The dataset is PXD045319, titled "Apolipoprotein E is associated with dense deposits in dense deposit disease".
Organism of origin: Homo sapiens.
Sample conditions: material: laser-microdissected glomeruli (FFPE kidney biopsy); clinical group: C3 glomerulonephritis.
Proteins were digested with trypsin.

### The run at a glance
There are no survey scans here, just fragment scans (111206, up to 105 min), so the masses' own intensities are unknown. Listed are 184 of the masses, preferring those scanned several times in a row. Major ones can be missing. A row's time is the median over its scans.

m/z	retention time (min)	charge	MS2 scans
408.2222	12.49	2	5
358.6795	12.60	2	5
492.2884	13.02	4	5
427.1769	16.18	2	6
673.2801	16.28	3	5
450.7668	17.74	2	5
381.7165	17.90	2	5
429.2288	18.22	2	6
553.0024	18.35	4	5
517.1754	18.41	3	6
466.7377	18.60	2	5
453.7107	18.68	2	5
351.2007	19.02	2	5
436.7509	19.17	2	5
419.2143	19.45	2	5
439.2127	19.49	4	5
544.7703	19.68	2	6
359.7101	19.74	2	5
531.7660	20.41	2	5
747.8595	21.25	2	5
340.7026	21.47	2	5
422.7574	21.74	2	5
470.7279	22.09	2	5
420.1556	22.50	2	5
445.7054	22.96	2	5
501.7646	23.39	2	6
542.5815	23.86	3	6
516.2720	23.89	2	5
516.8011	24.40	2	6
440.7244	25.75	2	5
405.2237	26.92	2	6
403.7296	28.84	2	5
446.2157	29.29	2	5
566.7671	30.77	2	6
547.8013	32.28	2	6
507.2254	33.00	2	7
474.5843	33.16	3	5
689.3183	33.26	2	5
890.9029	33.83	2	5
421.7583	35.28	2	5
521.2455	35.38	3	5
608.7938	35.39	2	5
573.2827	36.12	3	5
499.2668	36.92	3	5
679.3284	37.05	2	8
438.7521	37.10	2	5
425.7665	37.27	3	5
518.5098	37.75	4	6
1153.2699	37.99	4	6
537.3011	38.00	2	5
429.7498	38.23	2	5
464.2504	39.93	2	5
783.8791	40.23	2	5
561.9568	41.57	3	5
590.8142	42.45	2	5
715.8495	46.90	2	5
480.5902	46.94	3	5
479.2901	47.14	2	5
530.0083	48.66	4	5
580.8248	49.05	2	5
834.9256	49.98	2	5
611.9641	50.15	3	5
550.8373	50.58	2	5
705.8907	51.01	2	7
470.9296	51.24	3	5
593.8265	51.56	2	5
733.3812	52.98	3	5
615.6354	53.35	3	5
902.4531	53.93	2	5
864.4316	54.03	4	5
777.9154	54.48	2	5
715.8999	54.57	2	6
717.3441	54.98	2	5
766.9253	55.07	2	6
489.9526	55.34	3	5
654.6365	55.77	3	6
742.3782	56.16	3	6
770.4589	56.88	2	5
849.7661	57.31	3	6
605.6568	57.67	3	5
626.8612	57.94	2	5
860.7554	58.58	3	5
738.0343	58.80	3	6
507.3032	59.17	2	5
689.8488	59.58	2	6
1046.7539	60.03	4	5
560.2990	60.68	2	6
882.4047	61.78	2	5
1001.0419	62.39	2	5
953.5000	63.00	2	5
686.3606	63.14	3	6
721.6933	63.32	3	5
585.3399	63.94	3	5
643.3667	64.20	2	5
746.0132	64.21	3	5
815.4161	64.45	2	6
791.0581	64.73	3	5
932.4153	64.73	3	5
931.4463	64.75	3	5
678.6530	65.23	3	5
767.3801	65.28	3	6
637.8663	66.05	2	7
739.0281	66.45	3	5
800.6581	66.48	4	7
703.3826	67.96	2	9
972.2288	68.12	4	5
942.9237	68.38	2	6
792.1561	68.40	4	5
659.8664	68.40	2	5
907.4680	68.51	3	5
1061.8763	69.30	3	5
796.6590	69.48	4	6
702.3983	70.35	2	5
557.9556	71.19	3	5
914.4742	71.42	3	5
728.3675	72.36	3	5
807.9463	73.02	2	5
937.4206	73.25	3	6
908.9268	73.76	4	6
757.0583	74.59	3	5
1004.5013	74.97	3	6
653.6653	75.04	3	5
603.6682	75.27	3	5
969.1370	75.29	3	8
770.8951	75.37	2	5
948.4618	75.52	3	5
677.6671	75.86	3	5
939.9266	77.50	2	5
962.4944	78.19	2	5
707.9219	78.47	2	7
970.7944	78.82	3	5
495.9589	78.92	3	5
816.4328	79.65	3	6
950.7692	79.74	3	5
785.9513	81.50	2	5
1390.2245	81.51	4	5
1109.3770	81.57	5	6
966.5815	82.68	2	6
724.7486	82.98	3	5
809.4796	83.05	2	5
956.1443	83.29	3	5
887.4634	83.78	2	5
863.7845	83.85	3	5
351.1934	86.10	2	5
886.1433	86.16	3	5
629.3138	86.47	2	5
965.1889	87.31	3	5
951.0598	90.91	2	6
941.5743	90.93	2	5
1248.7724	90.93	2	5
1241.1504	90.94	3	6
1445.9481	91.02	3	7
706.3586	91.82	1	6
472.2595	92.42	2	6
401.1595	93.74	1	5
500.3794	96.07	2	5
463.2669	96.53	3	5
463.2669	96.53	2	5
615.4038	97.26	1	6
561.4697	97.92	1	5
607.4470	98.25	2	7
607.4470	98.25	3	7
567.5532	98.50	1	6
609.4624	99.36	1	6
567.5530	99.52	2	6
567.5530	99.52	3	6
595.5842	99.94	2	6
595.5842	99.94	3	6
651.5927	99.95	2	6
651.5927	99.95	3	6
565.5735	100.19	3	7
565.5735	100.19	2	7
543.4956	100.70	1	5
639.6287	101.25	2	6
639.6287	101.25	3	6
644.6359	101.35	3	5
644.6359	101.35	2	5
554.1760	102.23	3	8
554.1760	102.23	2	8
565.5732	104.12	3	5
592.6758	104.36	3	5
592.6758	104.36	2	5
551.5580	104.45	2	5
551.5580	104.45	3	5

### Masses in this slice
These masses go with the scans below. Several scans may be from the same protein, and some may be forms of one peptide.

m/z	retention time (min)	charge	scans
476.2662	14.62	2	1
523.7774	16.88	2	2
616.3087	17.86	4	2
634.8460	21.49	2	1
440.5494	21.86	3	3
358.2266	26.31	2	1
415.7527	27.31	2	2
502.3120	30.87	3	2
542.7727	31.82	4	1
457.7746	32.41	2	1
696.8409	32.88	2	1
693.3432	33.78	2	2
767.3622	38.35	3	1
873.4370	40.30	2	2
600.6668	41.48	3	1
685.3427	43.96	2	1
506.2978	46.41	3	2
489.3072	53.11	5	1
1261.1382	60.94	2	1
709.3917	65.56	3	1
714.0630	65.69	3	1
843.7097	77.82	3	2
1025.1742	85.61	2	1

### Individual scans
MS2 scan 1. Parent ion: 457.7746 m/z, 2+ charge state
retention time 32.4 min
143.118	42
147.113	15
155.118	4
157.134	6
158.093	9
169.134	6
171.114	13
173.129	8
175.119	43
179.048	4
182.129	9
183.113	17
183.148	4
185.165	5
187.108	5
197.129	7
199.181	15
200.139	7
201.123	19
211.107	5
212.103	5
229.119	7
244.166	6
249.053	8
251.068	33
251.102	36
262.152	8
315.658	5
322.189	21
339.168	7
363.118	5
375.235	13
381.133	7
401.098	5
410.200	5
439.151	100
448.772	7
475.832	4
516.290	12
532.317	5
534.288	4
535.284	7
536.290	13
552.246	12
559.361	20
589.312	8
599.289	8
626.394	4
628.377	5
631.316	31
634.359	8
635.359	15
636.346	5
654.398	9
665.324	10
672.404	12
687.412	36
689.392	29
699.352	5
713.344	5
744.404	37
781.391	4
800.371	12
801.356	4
Peak assignments:
175.119,y1
262.152,y2
375.235,y3
559.361,y5
687.412,y6
158.093,y1-NH3
211.107,b2-NH3
339.168,b3-NH3
410.200,b4-NH3
200.139,a2
448.772,p-H2O++
Sequence: QVQALLSR (more likely than not, 80%)
Source protein: Rho guanine nucleotide exchange factor 37 (ARHGEF37, A1IGU5), if the peptide is right

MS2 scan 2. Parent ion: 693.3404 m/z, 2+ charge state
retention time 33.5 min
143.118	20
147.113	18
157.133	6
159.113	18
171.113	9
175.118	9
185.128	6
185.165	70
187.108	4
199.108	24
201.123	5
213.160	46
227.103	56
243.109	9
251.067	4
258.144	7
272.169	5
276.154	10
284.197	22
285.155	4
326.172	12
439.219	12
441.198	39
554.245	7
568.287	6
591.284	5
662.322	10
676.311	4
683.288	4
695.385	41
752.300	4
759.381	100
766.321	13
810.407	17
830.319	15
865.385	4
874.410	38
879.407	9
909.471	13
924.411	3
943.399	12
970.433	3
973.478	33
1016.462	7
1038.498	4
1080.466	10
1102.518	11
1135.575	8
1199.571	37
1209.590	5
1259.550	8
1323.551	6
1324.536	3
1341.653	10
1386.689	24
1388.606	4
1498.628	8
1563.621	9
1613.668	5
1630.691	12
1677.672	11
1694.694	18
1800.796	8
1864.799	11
Peak assignments:
175.118,y1
272.169,y2
591.284,y5
662.322,y6
759.381,y7
874.410,y8
973.478,y9
1102.518,y10
1199.571,y11
187.108,b2
695.385,y7-CH4SO
810.407,y8-CH4SO
909.471,y9-CH4SO
1135.575,y11-CH4SO
159.113,a2
326.172,int VPE
441.198,int PEVD
Sequence: SVPEVDPAATM[+15.9949]PR (almost certain, 99%)
Source protein: TOM1-like protein 2 (TOM1L2, Q6ZVM7)
Looks chimeric with: VLAVNQENEHLM[+15.9949]EDYEK (3+, m/z 692.99): y1 147.113, b2 213.160, y2 276.154, b3 284.197, y3 439.219, y4 554.245, y5 683.288, y6 830.319, y8 1080.466, y10 1323.551, y13 1694.694, y15 1864.799

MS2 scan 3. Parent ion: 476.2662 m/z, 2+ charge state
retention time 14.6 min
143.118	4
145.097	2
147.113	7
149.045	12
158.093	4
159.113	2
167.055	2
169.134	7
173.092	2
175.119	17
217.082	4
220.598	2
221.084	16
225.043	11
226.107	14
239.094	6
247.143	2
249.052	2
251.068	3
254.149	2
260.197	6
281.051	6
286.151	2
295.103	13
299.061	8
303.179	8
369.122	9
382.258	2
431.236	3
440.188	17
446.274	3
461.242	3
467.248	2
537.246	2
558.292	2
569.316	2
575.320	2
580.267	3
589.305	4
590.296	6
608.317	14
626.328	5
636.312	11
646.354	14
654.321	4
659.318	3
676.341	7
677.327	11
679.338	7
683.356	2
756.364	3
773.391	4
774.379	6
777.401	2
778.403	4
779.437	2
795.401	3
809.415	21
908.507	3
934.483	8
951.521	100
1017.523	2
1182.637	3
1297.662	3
Peak assignments: nothing assigned
Sequence: unassigned
Some peaks fit a peptide that may have been co-isolated: EDGRPVPSGTQQR (3+, m/z 476.24): y1 175.119, y2 303.179, y3 431.236, y5 589.305, b6 654.321, y6 676.341, y7 773.391, y11 1182.637, y12 1297.662

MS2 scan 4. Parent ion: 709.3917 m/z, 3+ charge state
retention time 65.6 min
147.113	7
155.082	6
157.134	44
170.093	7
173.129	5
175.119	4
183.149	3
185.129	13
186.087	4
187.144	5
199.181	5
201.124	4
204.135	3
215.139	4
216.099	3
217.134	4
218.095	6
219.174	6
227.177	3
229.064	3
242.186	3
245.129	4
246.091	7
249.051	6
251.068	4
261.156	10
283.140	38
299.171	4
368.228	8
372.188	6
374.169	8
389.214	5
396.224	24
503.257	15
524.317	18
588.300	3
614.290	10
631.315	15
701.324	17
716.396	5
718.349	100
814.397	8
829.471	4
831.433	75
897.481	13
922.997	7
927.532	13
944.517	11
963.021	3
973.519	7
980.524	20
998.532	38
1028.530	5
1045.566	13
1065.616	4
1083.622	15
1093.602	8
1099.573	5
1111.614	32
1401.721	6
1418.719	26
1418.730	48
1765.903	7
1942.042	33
Peak assignments:
147.113,y1
204.135,y2
261.156,y3
389.214,y4
503.257,y5
631.315,y6
718.349,y7
831.433,y8
944.517,y9
1045.566,y10
1418.730,y13
922.997,y17++
1942.042,y18
185.129,b2
372.188,y4-NH3
614.290,y6-NH3
701.324,y7-NH3
1028.530,y10-NH3
157.134,a2
155.082,int PG
173.129,int LS-CO
186.087,int GQ
187.144,int TL-CO
199.181,int LL-CO
201.124,int LS
215.139,int TL
216.099,int SQ
217.134,int PF-CO
227.177,int LL
242.186,int LK
245.129,int PF
283.140,int PGQ
299.171,int GQL
374.169,int PFE
396.224,int LPGQ
524.317,int PGQLK
588.300,int PFETL
Sequence: ALPGQLKPFETLLSQNQGGK (almost certain, 99%)
Source protein: Glutathione S-transferase P (GSTP1, P09211)

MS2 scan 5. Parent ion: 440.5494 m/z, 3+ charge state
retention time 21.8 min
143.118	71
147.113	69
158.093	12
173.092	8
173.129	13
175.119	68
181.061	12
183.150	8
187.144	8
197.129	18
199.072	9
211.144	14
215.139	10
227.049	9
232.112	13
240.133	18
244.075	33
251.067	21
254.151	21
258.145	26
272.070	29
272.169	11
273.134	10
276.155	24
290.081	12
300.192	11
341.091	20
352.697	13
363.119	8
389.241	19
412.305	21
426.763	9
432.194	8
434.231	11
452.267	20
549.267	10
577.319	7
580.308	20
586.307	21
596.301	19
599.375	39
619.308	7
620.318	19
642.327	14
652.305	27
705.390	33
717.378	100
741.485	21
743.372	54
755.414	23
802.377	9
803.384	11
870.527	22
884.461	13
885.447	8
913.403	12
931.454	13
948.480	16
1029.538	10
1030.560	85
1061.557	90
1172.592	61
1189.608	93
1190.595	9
Peak assignments: nothing assigned
Sequence: unidentified

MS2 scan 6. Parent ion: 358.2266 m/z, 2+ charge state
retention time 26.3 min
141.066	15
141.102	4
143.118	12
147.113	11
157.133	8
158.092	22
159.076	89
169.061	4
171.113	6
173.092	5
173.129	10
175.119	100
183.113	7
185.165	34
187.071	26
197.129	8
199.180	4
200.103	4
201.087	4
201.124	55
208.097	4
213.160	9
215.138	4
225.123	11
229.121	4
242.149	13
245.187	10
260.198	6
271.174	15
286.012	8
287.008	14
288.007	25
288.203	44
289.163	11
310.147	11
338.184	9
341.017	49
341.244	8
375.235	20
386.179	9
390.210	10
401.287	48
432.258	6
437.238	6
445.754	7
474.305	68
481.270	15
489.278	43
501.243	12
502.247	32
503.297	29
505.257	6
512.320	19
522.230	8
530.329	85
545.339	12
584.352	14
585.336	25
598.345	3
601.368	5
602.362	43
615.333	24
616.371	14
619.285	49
Peak assignments:
175.119,y1
288.203,y2
375.235,y3
432.258,y4
545.339,y5
602.362,y6
171.113,b2
158.092,y1-NH3
271.174,y2-NH3
584.352,y6-H2O
585.336,y6-NH3
143.118,a2
Sequence: LGLGSLR (highly likely, 95%)
Source protein: Exocyst complex component 3-like protein 4 (EXOC3L4, Q17RC7)

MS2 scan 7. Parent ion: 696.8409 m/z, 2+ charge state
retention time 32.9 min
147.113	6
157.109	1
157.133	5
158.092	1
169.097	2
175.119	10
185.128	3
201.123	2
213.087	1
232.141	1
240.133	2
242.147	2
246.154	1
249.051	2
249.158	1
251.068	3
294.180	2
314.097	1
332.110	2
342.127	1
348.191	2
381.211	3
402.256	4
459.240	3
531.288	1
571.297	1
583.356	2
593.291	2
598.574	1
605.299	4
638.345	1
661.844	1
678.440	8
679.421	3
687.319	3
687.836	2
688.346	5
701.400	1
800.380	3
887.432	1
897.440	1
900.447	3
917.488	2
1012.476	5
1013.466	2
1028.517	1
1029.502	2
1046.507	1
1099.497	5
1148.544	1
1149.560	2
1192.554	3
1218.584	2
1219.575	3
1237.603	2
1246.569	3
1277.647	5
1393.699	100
Peak assignments:
147.113,y1
294.180,y2
381.211,y3
593.291,y5
531.288,y9++
1277.647,y11
332.110,b3
800.380,b7
897.440,b8
1012.476,b9
1099.497,b10
1246.569,b11
314.097,b3-H2O
687.836,p-H2O++
Sequence: DSEAQRLPDSFK (almost certain, 99%)
Source protein: Stomatin (STOM, P27105)

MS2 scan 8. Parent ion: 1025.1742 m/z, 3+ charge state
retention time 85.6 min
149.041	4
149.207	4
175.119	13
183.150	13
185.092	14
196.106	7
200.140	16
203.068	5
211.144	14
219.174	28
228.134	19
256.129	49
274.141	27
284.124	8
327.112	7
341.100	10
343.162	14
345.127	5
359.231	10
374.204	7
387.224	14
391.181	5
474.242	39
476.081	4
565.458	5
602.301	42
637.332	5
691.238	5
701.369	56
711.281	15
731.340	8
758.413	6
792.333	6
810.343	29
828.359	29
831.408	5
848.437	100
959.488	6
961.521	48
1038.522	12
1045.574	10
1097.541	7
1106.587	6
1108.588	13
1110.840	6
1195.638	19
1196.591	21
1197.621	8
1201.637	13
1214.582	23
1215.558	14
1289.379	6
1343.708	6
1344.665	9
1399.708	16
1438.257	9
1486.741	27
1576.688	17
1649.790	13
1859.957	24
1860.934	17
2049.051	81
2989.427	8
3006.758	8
Peak assignments:
175.119,y1
474.242,y4
602.301,y5
701.369,y6
848.437,y7
961.521,y8
1108.588,y9
1399.708,y12
1486.741,y13
1859.957,y16
274.141,b3
387.224,b4
731.340,b7
1214.582,b12
831.408,y7-NH3
185.092,b2-H2O
256.129,b3-H2O
359.231,a4
183.150,int IP-CO
200.140,int VQ-CO
211.144,int IP
228.134,int VQ
284.124,int PEG
Sequence: TTAIPSC[+57.0215]PEGTVPLYSGFSFLFVQGNQR (almost certain, 99%)
Source protein: Collagen alpha-3(IV) chain (COL4A3, Q01955)

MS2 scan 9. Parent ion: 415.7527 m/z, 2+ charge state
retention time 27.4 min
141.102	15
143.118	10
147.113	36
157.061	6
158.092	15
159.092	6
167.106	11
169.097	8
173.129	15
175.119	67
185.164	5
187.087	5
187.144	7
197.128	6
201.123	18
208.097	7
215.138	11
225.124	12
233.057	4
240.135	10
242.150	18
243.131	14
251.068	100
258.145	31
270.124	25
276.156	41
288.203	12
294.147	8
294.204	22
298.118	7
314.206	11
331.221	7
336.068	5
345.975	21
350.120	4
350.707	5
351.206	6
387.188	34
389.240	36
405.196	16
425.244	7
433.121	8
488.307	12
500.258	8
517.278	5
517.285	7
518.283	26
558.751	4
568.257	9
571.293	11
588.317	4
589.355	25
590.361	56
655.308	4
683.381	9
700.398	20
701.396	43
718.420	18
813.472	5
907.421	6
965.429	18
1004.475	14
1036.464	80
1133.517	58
Peak assignments:
147.113,y1
276.156,y2
389.240,y3
488.307,y4
589.355,y5
242.150,b2
258.145,y2-H2O
225.124,b2-NH3
425.244,b4-NH3
314.206,int TVL
Sequence: LQTVLEK (highly likely, 85%)
Source protein: Alpha-parvin (PARVA, Q9NVD7)

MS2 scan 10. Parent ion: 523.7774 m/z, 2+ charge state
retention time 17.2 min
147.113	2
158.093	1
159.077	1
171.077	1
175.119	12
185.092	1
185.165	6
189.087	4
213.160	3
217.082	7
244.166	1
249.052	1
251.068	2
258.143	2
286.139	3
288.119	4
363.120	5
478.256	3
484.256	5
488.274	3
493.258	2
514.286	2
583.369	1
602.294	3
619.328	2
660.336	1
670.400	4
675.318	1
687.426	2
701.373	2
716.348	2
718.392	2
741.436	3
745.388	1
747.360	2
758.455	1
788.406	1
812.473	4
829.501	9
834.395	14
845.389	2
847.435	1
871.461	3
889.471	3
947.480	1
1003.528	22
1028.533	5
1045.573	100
Peak assignments:
175.119,y1
660.336,y6
747.360,y7
834.395,y8
947.480,y9
213.160,b2
158.093,y1-NH3
185.165,a2
Sequence: VLSSSETPAR (about even, 55%); alternatively VISSLQEDR (about even, 40%)
Source protein: Histone deacetylase 7 (HDAC7, Q8WUI4), if the peptide is right
Looks chimeric with: SEAASGVLRR (2+, m/z 523.29): b2 217.082, b3 288.119, y6 687.426, y8 829.501, b9 871.461

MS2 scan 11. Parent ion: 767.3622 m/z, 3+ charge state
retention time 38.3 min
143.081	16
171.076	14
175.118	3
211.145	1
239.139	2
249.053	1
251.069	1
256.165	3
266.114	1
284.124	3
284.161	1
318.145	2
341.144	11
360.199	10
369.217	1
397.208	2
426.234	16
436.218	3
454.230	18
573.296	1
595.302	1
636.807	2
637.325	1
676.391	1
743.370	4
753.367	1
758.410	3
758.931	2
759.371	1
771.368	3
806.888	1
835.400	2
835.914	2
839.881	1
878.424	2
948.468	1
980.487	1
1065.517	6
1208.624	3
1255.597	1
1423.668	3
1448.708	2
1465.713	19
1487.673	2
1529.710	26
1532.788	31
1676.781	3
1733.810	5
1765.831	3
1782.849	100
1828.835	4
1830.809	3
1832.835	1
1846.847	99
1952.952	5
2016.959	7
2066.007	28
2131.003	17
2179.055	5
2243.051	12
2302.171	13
Peak assignments:
175.118,y1
360.199,y3
636.807,y12++
1529.710,y15
1676.781,y16
1733.810,y17
1846.847,y18
2016.959,y20
2243.051,y22
171.076,b2
284.124,b3
341.144,b4
454.230,b5
771.368,b8
1255.597,y12-NH3
1465.713,y15-CH4SO
1782.849,y18-CH4SO
1828.835,y18-H2O
1952.952,y20-CH4SO
2066.007,y21-CH4SO
2179.055,y22-CH4SO
266.114,b3-H2O
436.218,b5-H2O
143.081,a2
426.234,a5
743.370,a8
284.161,int P[+15.9949]GL
318.145,int P[+15.9949]GF
397.208,int P[+15.9949]P[+15.9949]GL
Sequence: GP[+15.9949]P[+15.9949]GLP[+15.9949]GFP[+15.9949]GSP[+15.9949]GPM[+15.9949]GIRGDQGR (about even, 50%); alternatively GP[+15.9949]P[+15.9949]GLP[+15.9949]GFP[+15.9949]GSP[+15.9949]GP[+15.9949]MGIRGDQGR (less likely, 20%)
Source protein: Collagen alpha-3(IV) chain (COL4A3, Q01955), if the peptide is right

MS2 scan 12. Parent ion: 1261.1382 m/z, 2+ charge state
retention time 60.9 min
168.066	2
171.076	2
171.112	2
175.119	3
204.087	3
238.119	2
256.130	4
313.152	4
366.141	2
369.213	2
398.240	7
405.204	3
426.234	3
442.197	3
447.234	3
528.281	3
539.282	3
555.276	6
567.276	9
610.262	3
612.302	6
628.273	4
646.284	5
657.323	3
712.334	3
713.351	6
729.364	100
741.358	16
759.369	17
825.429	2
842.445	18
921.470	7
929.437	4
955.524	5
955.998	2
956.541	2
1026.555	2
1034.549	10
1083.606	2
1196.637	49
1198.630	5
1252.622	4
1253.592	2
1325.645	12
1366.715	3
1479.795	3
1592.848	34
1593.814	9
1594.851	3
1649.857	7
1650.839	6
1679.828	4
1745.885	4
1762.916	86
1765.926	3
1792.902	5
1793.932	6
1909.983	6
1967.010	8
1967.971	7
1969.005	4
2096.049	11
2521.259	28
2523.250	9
Peak assignments:
175.119,y1
447.234,y4
729.364,y7
842.445,y8
955.524,y9
1026.555,y10
1083.606,y11
1196.637,y12
1479.795,y15
1592.848,y16
1649.857,y17
825.429,y17++
1762.916,y18
1909.983,y19
1967.010,y20
2096.049,y21
256.130,b3
313.152,b4
426.234,b5
555.276,b6
612.302,b7
759.369,b8
929.437,b10
1325.645,b14
1679.828,b18
1792.902,b19
712.334,y7-NH3
1745.885,y18-NH3
238.119,b3-H2O
741.358,b8-H2O
398.240,a5
1252.622,p-NH3++
2521.259,p
171.076,int P[+15.9949]G
171.112,int GI
369.213,int PTGI
567.276,int P[+15.9949]GP[+15.9949]P[+15.9949]GL
Sequence: GPTGIEGFP[+15.9949]GP[+15.9949]P[+15.9949]GLP[+15.9949]GAIIPGQTGNR (more likely than not, 75%)
Source protein: Collagen alpha-3(IV) chain (COL4A3, Q01955), if the peptide is right

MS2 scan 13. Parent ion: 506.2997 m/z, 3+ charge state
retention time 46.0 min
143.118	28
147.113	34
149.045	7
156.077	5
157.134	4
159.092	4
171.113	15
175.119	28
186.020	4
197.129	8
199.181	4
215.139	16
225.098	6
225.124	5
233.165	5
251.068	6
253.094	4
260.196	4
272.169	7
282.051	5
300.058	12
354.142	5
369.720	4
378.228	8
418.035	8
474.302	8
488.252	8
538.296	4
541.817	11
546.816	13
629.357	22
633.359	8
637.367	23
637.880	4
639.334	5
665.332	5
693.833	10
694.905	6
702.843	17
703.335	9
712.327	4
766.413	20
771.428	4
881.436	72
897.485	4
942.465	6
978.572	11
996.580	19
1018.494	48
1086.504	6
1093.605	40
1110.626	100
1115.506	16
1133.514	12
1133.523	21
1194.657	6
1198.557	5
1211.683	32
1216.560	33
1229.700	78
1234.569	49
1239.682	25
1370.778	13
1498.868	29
Peak assignments: nothing assigned
Sequence: unidentified

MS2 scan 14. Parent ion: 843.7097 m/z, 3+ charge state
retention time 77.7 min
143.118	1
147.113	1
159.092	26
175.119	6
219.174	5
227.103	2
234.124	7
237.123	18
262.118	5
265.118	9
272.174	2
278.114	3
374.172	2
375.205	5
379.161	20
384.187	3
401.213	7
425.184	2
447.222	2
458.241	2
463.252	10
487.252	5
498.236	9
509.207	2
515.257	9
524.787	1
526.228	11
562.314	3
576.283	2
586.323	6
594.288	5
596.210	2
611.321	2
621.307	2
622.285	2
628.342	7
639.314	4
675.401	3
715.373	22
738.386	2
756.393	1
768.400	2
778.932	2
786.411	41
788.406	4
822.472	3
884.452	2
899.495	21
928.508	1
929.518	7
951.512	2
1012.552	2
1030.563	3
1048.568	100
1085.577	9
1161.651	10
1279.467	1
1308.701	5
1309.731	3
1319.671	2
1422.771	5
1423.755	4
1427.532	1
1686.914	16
Peak assignments:
175.119,y1
401.213,y3
515.257,y4
628.342,y5
715.373,y6
786.411,y7
899.495,y8
1085.577,y9
1319.671,y11
596.210,b5
384.187,y3-NH3
498.236,y4-NH3
611.321,y5-NH3
768.400,y7-H2O
1279.467,b11-H2O
1427.532,b12-NH3
458.241,int WLAS
159.092,Imm-W
Sequence: GTC[+57.0215]NYYSNSYSFWLASLNPER (almost certain, 99%)
Source protein: Collagen alpha-3(IV) chain (COL4A3, Q01955)
Looks chimeric with: TYNFLPEFLVSTQK (2+, m/z 843.94): y1 147.113, b2 265.118, b3 379.161, y4 463.252, b4 526.228, b5 639.314, y6 675.401, y7 822.472, y8 951.512, y9 1048.568, y10 1161.651, y12 1422.771

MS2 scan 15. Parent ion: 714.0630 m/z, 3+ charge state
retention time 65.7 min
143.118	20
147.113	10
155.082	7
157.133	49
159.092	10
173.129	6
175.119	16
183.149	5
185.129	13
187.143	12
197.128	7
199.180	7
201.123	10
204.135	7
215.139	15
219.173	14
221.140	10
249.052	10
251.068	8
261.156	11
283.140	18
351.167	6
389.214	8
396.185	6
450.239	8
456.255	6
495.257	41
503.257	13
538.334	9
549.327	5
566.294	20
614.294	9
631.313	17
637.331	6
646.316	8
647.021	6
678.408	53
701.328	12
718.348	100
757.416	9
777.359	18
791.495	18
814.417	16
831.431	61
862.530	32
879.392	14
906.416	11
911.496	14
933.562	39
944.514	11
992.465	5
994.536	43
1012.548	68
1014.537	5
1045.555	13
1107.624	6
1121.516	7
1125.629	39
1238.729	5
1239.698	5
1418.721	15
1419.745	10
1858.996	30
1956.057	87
Against scan 4, this peptide measures about 14.01 Da heavier. Recurring here: that scan's y4, y5, y6, y7, y8, y9, y10 and y13. Moved by the same mass: that scan's y18 to 1956.057.
Peak assignments:
147.113,y1
204.135,y2
261.156,y3
389.214,y4
503.257,y5
631.313,y6
718.348,y7
831.431,y8
944.514,y9
1045.555,y10
1418.721,y13
1858.996,y17
1956.057,y18
185.129,b2
614.294,y6-NH3
701.328,y7-NH3
351.167,y7-NH3++
450.239,b5-NH3
157.133,a2
155.082,int PG
173.129,int LS-CO
187.143,int TL-CO
197.128,int TL-H2O
201.123,int LS
215.139,int TL
283.140,int PGQ
538.334,int PGQLK[+14.0157]
Sequence: ALPGQLK[+14.0157]PFETLLSQNQGGK (highly likely, 85%)
Source protein: Glutathione S-transferase P (GSTP1, P09211)

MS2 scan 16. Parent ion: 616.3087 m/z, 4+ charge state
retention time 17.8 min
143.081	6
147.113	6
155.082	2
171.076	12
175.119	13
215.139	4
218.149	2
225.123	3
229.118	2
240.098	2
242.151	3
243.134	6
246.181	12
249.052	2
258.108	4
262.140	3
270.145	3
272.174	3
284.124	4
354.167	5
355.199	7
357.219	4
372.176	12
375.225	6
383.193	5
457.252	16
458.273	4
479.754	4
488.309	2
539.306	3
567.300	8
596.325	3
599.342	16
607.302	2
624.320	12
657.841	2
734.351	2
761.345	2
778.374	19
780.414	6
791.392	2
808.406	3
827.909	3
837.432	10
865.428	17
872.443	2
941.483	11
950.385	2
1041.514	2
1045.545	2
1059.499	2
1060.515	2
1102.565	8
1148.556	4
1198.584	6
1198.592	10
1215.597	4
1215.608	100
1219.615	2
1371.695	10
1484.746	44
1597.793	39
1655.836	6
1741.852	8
Peak assignments:
175.119,y1
458.273,y4
479.754,y9++
1045.545,y10
1102.565,y11
1215.608,y12
657.841,y13++
1371.695,y14
1484.746,y15
1597.793,y16
827.909,y17++
1741.852,y18
567.300,b6
624.320,b7
808.406,b9
865.428,b10
1148.556,b13
1059.499,b23++
941.483,y9-NH3
1198.584,y12-NH3
607.302,b7-NH3
539.306,a6
596.325,a7
780.414,a9
837.432,a10
143.081,int GP[+15.9949]-CO
155.082,int GP
171.076,int GP[+15.9949]
240.098,int SGP[+15.9949]-H2O
258.108,int SGP[+15.9949]
270.145,int P[+15.9949]GV
284.124,int GP[+15.9949]P[+15.9949]
383.193,int P[+15.9949]P[+15.9949]GV
Sequence: GARGPQGPSGP[+15.9949]P[+15.9949]GVP[+15.9949]GSP[+15.9949]GSSRP[+15.9949]GLR (more likely than not, 75%)
Source protein: Collagen alpha-3(IV) chain (COL4A3, Q01955), if the peptide is right

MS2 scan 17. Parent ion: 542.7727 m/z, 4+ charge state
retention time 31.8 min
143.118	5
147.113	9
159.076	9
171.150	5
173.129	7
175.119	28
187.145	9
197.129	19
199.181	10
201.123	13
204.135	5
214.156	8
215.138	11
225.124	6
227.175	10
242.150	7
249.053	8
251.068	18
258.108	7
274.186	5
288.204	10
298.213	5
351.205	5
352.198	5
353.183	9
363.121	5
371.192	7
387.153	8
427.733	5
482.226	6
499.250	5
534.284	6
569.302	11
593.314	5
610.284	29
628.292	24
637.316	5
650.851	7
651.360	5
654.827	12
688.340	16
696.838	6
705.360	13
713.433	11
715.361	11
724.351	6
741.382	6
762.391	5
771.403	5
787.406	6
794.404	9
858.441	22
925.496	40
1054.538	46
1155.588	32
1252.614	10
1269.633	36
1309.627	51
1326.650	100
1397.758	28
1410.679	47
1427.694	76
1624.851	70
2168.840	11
Peak assignments:
175.119,y1
371.192,y6++
427.733,y7++
925.496,y8
1054.538,y9
1155.588,y10
1269.633,y11
1326.650,y12
242.150,b2
499.250,b4
628.292,b5
741.382,b6
1427.694,b13
637.316,y5-NH3
1252.614,y11-NH3
1309.627,y12-NH3
654.827,y12-H2O++
762.391,y14-NH3++
225.124,b2-NH3
352.198,b3-H2O
353.183,b3-NH3
482.226,b4-NH3
610.284,b5-H2O
724.351,b6-NH3
1410.679,b13-NH3
214.156,a2
159.076,int TG
173.129,int LS-CO
187.145,int IT-CO
197.129,int IT-H2O
201.123,int LS
215.138,int IT
258.108,int QE
387.153,int QEE
Sequence: QIQEEITGNTEALSGRHER (almost certain, 99%)
Source protein: Alpha-parvin (PARVA, Q9NVD7)

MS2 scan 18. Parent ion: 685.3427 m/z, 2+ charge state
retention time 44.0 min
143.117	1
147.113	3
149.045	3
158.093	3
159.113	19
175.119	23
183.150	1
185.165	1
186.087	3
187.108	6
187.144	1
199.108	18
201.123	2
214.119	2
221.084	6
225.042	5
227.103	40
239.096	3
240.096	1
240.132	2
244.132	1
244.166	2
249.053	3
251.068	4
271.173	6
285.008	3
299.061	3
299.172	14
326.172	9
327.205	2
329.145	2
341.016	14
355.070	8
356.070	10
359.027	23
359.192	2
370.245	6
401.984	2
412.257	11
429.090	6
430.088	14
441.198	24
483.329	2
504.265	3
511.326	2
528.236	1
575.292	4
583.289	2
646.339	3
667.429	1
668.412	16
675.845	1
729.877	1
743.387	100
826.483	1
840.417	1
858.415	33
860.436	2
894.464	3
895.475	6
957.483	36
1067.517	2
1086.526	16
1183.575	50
Compared with scan 2, this peptide measures about 16.00 Da lighter. Shared peaks include that scan's b2 and y1. Shifted by that mass: scan 2's y5 to 575.292, y6 to 646.339, y7 to 743.387, y8 to 858.415, y9 to 957.483.
Peak assignments:
175.119,y1
504.265,y4
575.292,y5
646.339,y6
743.387,y7
858.415,y8
957.483,y9
1086.526,y10
1183.575,y11
187.108,b2
158.093,y1-NH3
583.289,y11-H2O++
159.113,a2
199.108,int PE-CO
227.103,int PE
240.132,int PAA
326.172,int VPE
441.198,int PEVD
Sequence: SVPEVDPAATMPR (almost certain, 99%)
Source protein: TOM1-like protein 2 (TOM1L2, Q6ZVM7)

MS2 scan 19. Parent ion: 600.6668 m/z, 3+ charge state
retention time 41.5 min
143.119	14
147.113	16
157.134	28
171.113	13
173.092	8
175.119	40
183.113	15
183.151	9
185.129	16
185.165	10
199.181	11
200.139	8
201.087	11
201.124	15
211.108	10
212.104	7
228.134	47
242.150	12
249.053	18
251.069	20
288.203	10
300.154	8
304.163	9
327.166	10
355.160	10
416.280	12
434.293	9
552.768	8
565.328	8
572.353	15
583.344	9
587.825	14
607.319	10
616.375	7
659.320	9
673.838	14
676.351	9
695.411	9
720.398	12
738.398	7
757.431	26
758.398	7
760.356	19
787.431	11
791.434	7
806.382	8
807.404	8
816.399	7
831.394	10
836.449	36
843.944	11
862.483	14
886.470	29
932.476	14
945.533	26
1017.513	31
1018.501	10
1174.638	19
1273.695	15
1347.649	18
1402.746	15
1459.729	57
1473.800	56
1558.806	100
Peak assignments:
147.113,y1
616.375,y5
945.533,y8
1174.638,y10
587.825,y10++
1273.695,y11
1402.746,y12
1473.800,y13
843.944,y15++
228.134,b2
211.108,b2-NH3
200.139,a2
300.154,int VAE
Sequence: LNVAEVTQSEIAQK[+14.0157]QK (more likely than not, 80%); alternatively LNVAEVTQSEIAQKQK[+14.0157] (less likely, 5%)
Source protein: Alpha-parvin (PARVA, Q9NVD7)

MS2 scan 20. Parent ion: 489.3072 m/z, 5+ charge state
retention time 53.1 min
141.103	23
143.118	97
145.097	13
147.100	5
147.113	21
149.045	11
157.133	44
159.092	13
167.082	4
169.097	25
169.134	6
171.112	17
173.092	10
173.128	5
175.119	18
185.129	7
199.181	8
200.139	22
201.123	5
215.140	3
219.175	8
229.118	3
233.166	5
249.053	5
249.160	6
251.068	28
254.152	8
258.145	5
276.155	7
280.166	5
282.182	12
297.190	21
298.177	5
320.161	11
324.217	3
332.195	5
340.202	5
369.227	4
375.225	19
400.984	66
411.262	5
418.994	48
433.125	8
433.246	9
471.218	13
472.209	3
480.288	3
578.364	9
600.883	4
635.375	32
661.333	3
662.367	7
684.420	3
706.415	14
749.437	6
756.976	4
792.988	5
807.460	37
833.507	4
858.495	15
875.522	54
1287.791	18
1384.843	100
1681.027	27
Peak assignments:
175.119,y1
369.227,y3
340.202,y6++
875.522,y8
600.883,y11++
1287.791,y12
1384.843,y13
756.976,y14++
1681.027,y16
185.129,b2
282.182,b3
578.364,b6
662.367,y6-NH3
858.495,y8-NH3
684.420,y13-NH3++
157.133,a2
254.152,int PVG
280.166,int PSL-H2O
297.190,int PAK
298.177,int PSL
411.262,int PSLL
Sequence: ALPAKPALPAKPSLLVPVGPRPPR (almost certain, 99%)
Source protein: 182 kDa tankyrase-1-binding protein (TNKS1BP1, Q9C0C2)

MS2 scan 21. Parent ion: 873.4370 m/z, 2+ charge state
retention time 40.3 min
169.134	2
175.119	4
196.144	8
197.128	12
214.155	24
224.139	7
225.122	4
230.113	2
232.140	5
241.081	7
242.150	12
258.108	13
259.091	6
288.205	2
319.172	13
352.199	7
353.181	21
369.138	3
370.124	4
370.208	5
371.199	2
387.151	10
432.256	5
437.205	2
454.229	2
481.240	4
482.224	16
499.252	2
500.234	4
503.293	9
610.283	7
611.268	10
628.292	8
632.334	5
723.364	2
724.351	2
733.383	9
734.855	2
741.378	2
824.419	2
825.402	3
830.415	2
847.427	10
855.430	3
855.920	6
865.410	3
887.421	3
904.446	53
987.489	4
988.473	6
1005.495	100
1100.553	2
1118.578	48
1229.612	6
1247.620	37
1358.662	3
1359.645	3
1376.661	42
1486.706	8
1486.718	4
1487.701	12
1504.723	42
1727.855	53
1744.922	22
Against scan 17, the neutral mass is about 422.20 Da lighter. Recurring here: that scan's b2, b4, b5, b6 and y1. Shifted by that mass: that scan's y8 to 503.293 (y5 here), y9 to 632.334 (y6 here), y10 to 733.383 (y7 here), y11 to 847.427 (y8 here), y12 to 904.446 (y9 here).
Peak assignments:
175.119,y1
232.140,y2
319.172,y3
432.256,y4
503.293,y5
632.334,y6
733.383,y7
847.427,y8
904.446,y9
1005.495,y10
1118.578,y11
1247.620,y12
1376.661,y13
1504.723,y14
242.150,b2
370.208,b3
499.252,b4
628.292,b5
741.378,b6
887.421,y9-NH3
987.489,y10-H2O
988.473,y10-NH3
1229.612,y12-H2O
1358.662,y13-H2O
1359.645,y13-NH3
1486.718,y14-H2O
1487.701,y14-NH3
224.139,b2-H2O
225.122,b2-NH3
352.199,b3-H2O
353.181,b3-NH3
481.240,b4-H2O
482.224,b4-NH3
610.283,b5-H2O
611.268,b5-NH3
723.364,b6-H2O
724.351,b6-NH3
824.419,b7-H2O
825.402,b7-NH3
214.155,a2
230.113,int QE-CO
241.081,int EE-H2O
258.108,int QE
259.091,int EE
369.138,int QEE-H2O
387.151,int QEE
500.234,int IQEE
Sequence: QIQEEITGNTEALSGR (almost certain, 99%)
Source protein: Alpha-parvin (PARVA, Q9NVD7)

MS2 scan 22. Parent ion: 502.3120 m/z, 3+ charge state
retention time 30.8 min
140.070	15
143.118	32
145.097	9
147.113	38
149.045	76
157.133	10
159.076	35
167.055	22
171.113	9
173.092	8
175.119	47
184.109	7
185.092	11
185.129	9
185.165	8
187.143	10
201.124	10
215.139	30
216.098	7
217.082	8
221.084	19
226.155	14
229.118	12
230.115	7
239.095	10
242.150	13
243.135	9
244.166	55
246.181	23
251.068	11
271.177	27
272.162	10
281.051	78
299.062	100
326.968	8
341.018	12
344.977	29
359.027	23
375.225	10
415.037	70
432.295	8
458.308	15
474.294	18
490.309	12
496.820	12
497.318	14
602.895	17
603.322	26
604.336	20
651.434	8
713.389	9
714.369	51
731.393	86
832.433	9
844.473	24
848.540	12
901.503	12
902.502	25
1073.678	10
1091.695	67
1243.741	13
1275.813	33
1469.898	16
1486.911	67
Peak assignments:
147.113,y1
244.166,y2
432.295,y7++
496.820,y8++
1091.695,y9
602.895,y10++
1275.813,y11
230.115,b2
226.155,y2-H2O
1073.678,y9-H2O
1243.741,b11-H2O
497.318,y8++ 13C
Sequence: QTALVELLKHKPK (almost certain, 99%)
Source protein: Albumin (ALB, P02769, Bos taurus), a common contaminant
Looks chimeric with: TGLQEVEVK (2+, m/z 501.78): b2 159.076, y2 246.181, b3 272.162, y3 375.225, y4 474.294, y6 731.393, y7 844.473, y8 901.503

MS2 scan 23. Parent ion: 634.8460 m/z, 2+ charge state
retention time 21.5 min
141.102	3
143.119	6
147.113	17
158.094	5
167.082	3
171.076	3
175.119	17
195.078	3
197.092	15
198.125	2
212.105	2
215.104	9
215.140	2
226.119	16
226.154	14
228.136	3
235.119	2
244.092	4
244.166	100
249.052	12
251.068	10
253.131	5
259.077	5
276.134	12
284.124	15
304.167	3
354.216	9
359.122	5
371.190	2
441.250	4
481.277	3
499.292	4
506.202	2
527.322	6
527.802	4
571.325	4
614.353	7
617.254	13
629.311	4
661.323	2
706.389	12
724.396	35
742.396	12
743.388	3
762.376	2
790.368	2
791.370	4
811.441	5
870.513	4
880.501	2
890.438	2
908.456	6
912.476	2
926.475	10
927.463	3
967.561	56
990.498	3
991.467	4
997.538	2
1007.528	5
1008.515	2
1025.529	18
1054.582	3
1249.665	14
Peak assignments:
147.113,y1
244.166,y2
527.322,y5
614.353,y6
870.513,y8
967.561,y9
1054.582,y10
527.802,y10++
215.104,b2
926.475,b9
1025.529,b10
226.154,y2-H2O
197.092,b2-H2O
284.124,b3-H2O
908.456,b9-H2O
1007.528,b10-H2O
1008.515,b10-NH3
997.538,a10
198.125,int PQ-CO
226.119,int PQ
354.216,int PQK
441.250,int SPQK
Sequence: [+42.0106]-ATSPQKSPSVPK (almost certain, 99%)
Source protein: Alpha-parvin (PARVA, Q9NVD7)

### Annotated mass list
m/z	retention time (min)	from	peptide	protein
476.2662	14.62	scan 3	unknown	-
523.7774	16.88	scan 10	VLSSSETPAR (uncertain)	HDAC7, if the peptide is right
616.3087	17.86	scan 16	GARGPQGPSGP[+15.9949]P[+15.9949]GVP[+15.9949]GSP[+15.9949]GSSRP[+15.9949]GLR (uncertain)	COL4A3, if the peptide is right
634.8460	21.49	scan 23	[+42.0106]-ATSPQKSPSVPK	PARVA
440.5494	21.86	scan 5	unknown	-
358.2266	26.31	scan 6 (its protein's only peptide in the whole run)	LGLGSLR	EXOC3L4 (rests on one peptide)
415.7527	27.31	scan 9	LQTVLEK	PARVA
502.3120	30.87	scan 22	QTALVELLKHKPK	ALB of Bos taurus, a contaminant
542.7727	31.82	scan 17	QIQEEITGNTEALSGRHER	PARVA
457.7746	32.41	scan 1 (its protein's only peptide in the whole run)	QVQALLSR (uncertain)	ARHGEF37, if the peptide is right (rests on one peptide)
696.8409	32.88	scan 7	DSEAQRLPDSFK	STOM
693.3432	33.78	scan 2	SVPEVDPAATM[+15.9949]PR	TOM1L2
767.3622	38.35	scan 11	GP[+15.9949]P[+15.9949]GLP[+15.9949]GFP[+15.9949]GSP[+15.9949]GPM[+15.9949]GIRGDQGR (uncertain)	COL4A3, if the peptide is right
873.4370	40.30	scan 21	QIQEEITGNTEALSGR	PARVA
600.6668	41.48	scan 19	LNVAEVTQSEIAQK[+14.0157]QK (site uncertain)	PARVA
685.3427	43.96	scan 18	SVPEVDPAATMPR	TOM1L2
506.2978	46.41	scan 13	unknown	-
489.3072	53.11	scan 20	ALPAKPALPAKPSLLVPVGPRPPR	TNKS1BP1
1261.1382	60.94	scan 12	GPTGIEGFP[+15.9949]GP[+15.9949]P[+15.9949]GLP[+15.9949]GAIIPGQTGNR (uncertain)	COL4A3, if the peptide is right
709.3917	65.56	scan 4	ALPGQLKPFETLLSQNQGGK	GSTP1
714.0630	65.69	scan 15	ALPGQLK[+14.0157]PFETLLSQNQGGK	GSTP1
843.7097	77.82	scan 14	GTC[+57.0215]NYYSNSYSFWLASLNPER	COL4A3
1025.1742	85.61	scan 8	TTAIPSC[+57.0215]PEGTVPLYSGFSFLFVQGNQR	COL4A3

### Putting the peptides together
- Scans 8 and 14: 2 peptides of Collagen alpha-3(IV) chain (COL4A3, Q01955). These scans cover residues 1454-1481 and 1620-1640 of its 1670 residues. Scans 11, 12 and 16 may belong here too.
- Scans 9, 17, 19, 21 and 23: 5 peptides of Alpha-parvin (PARVA, Q9NVD7). These scans cover residues 2-13, 141-163 and 229-247 of its 372 residues.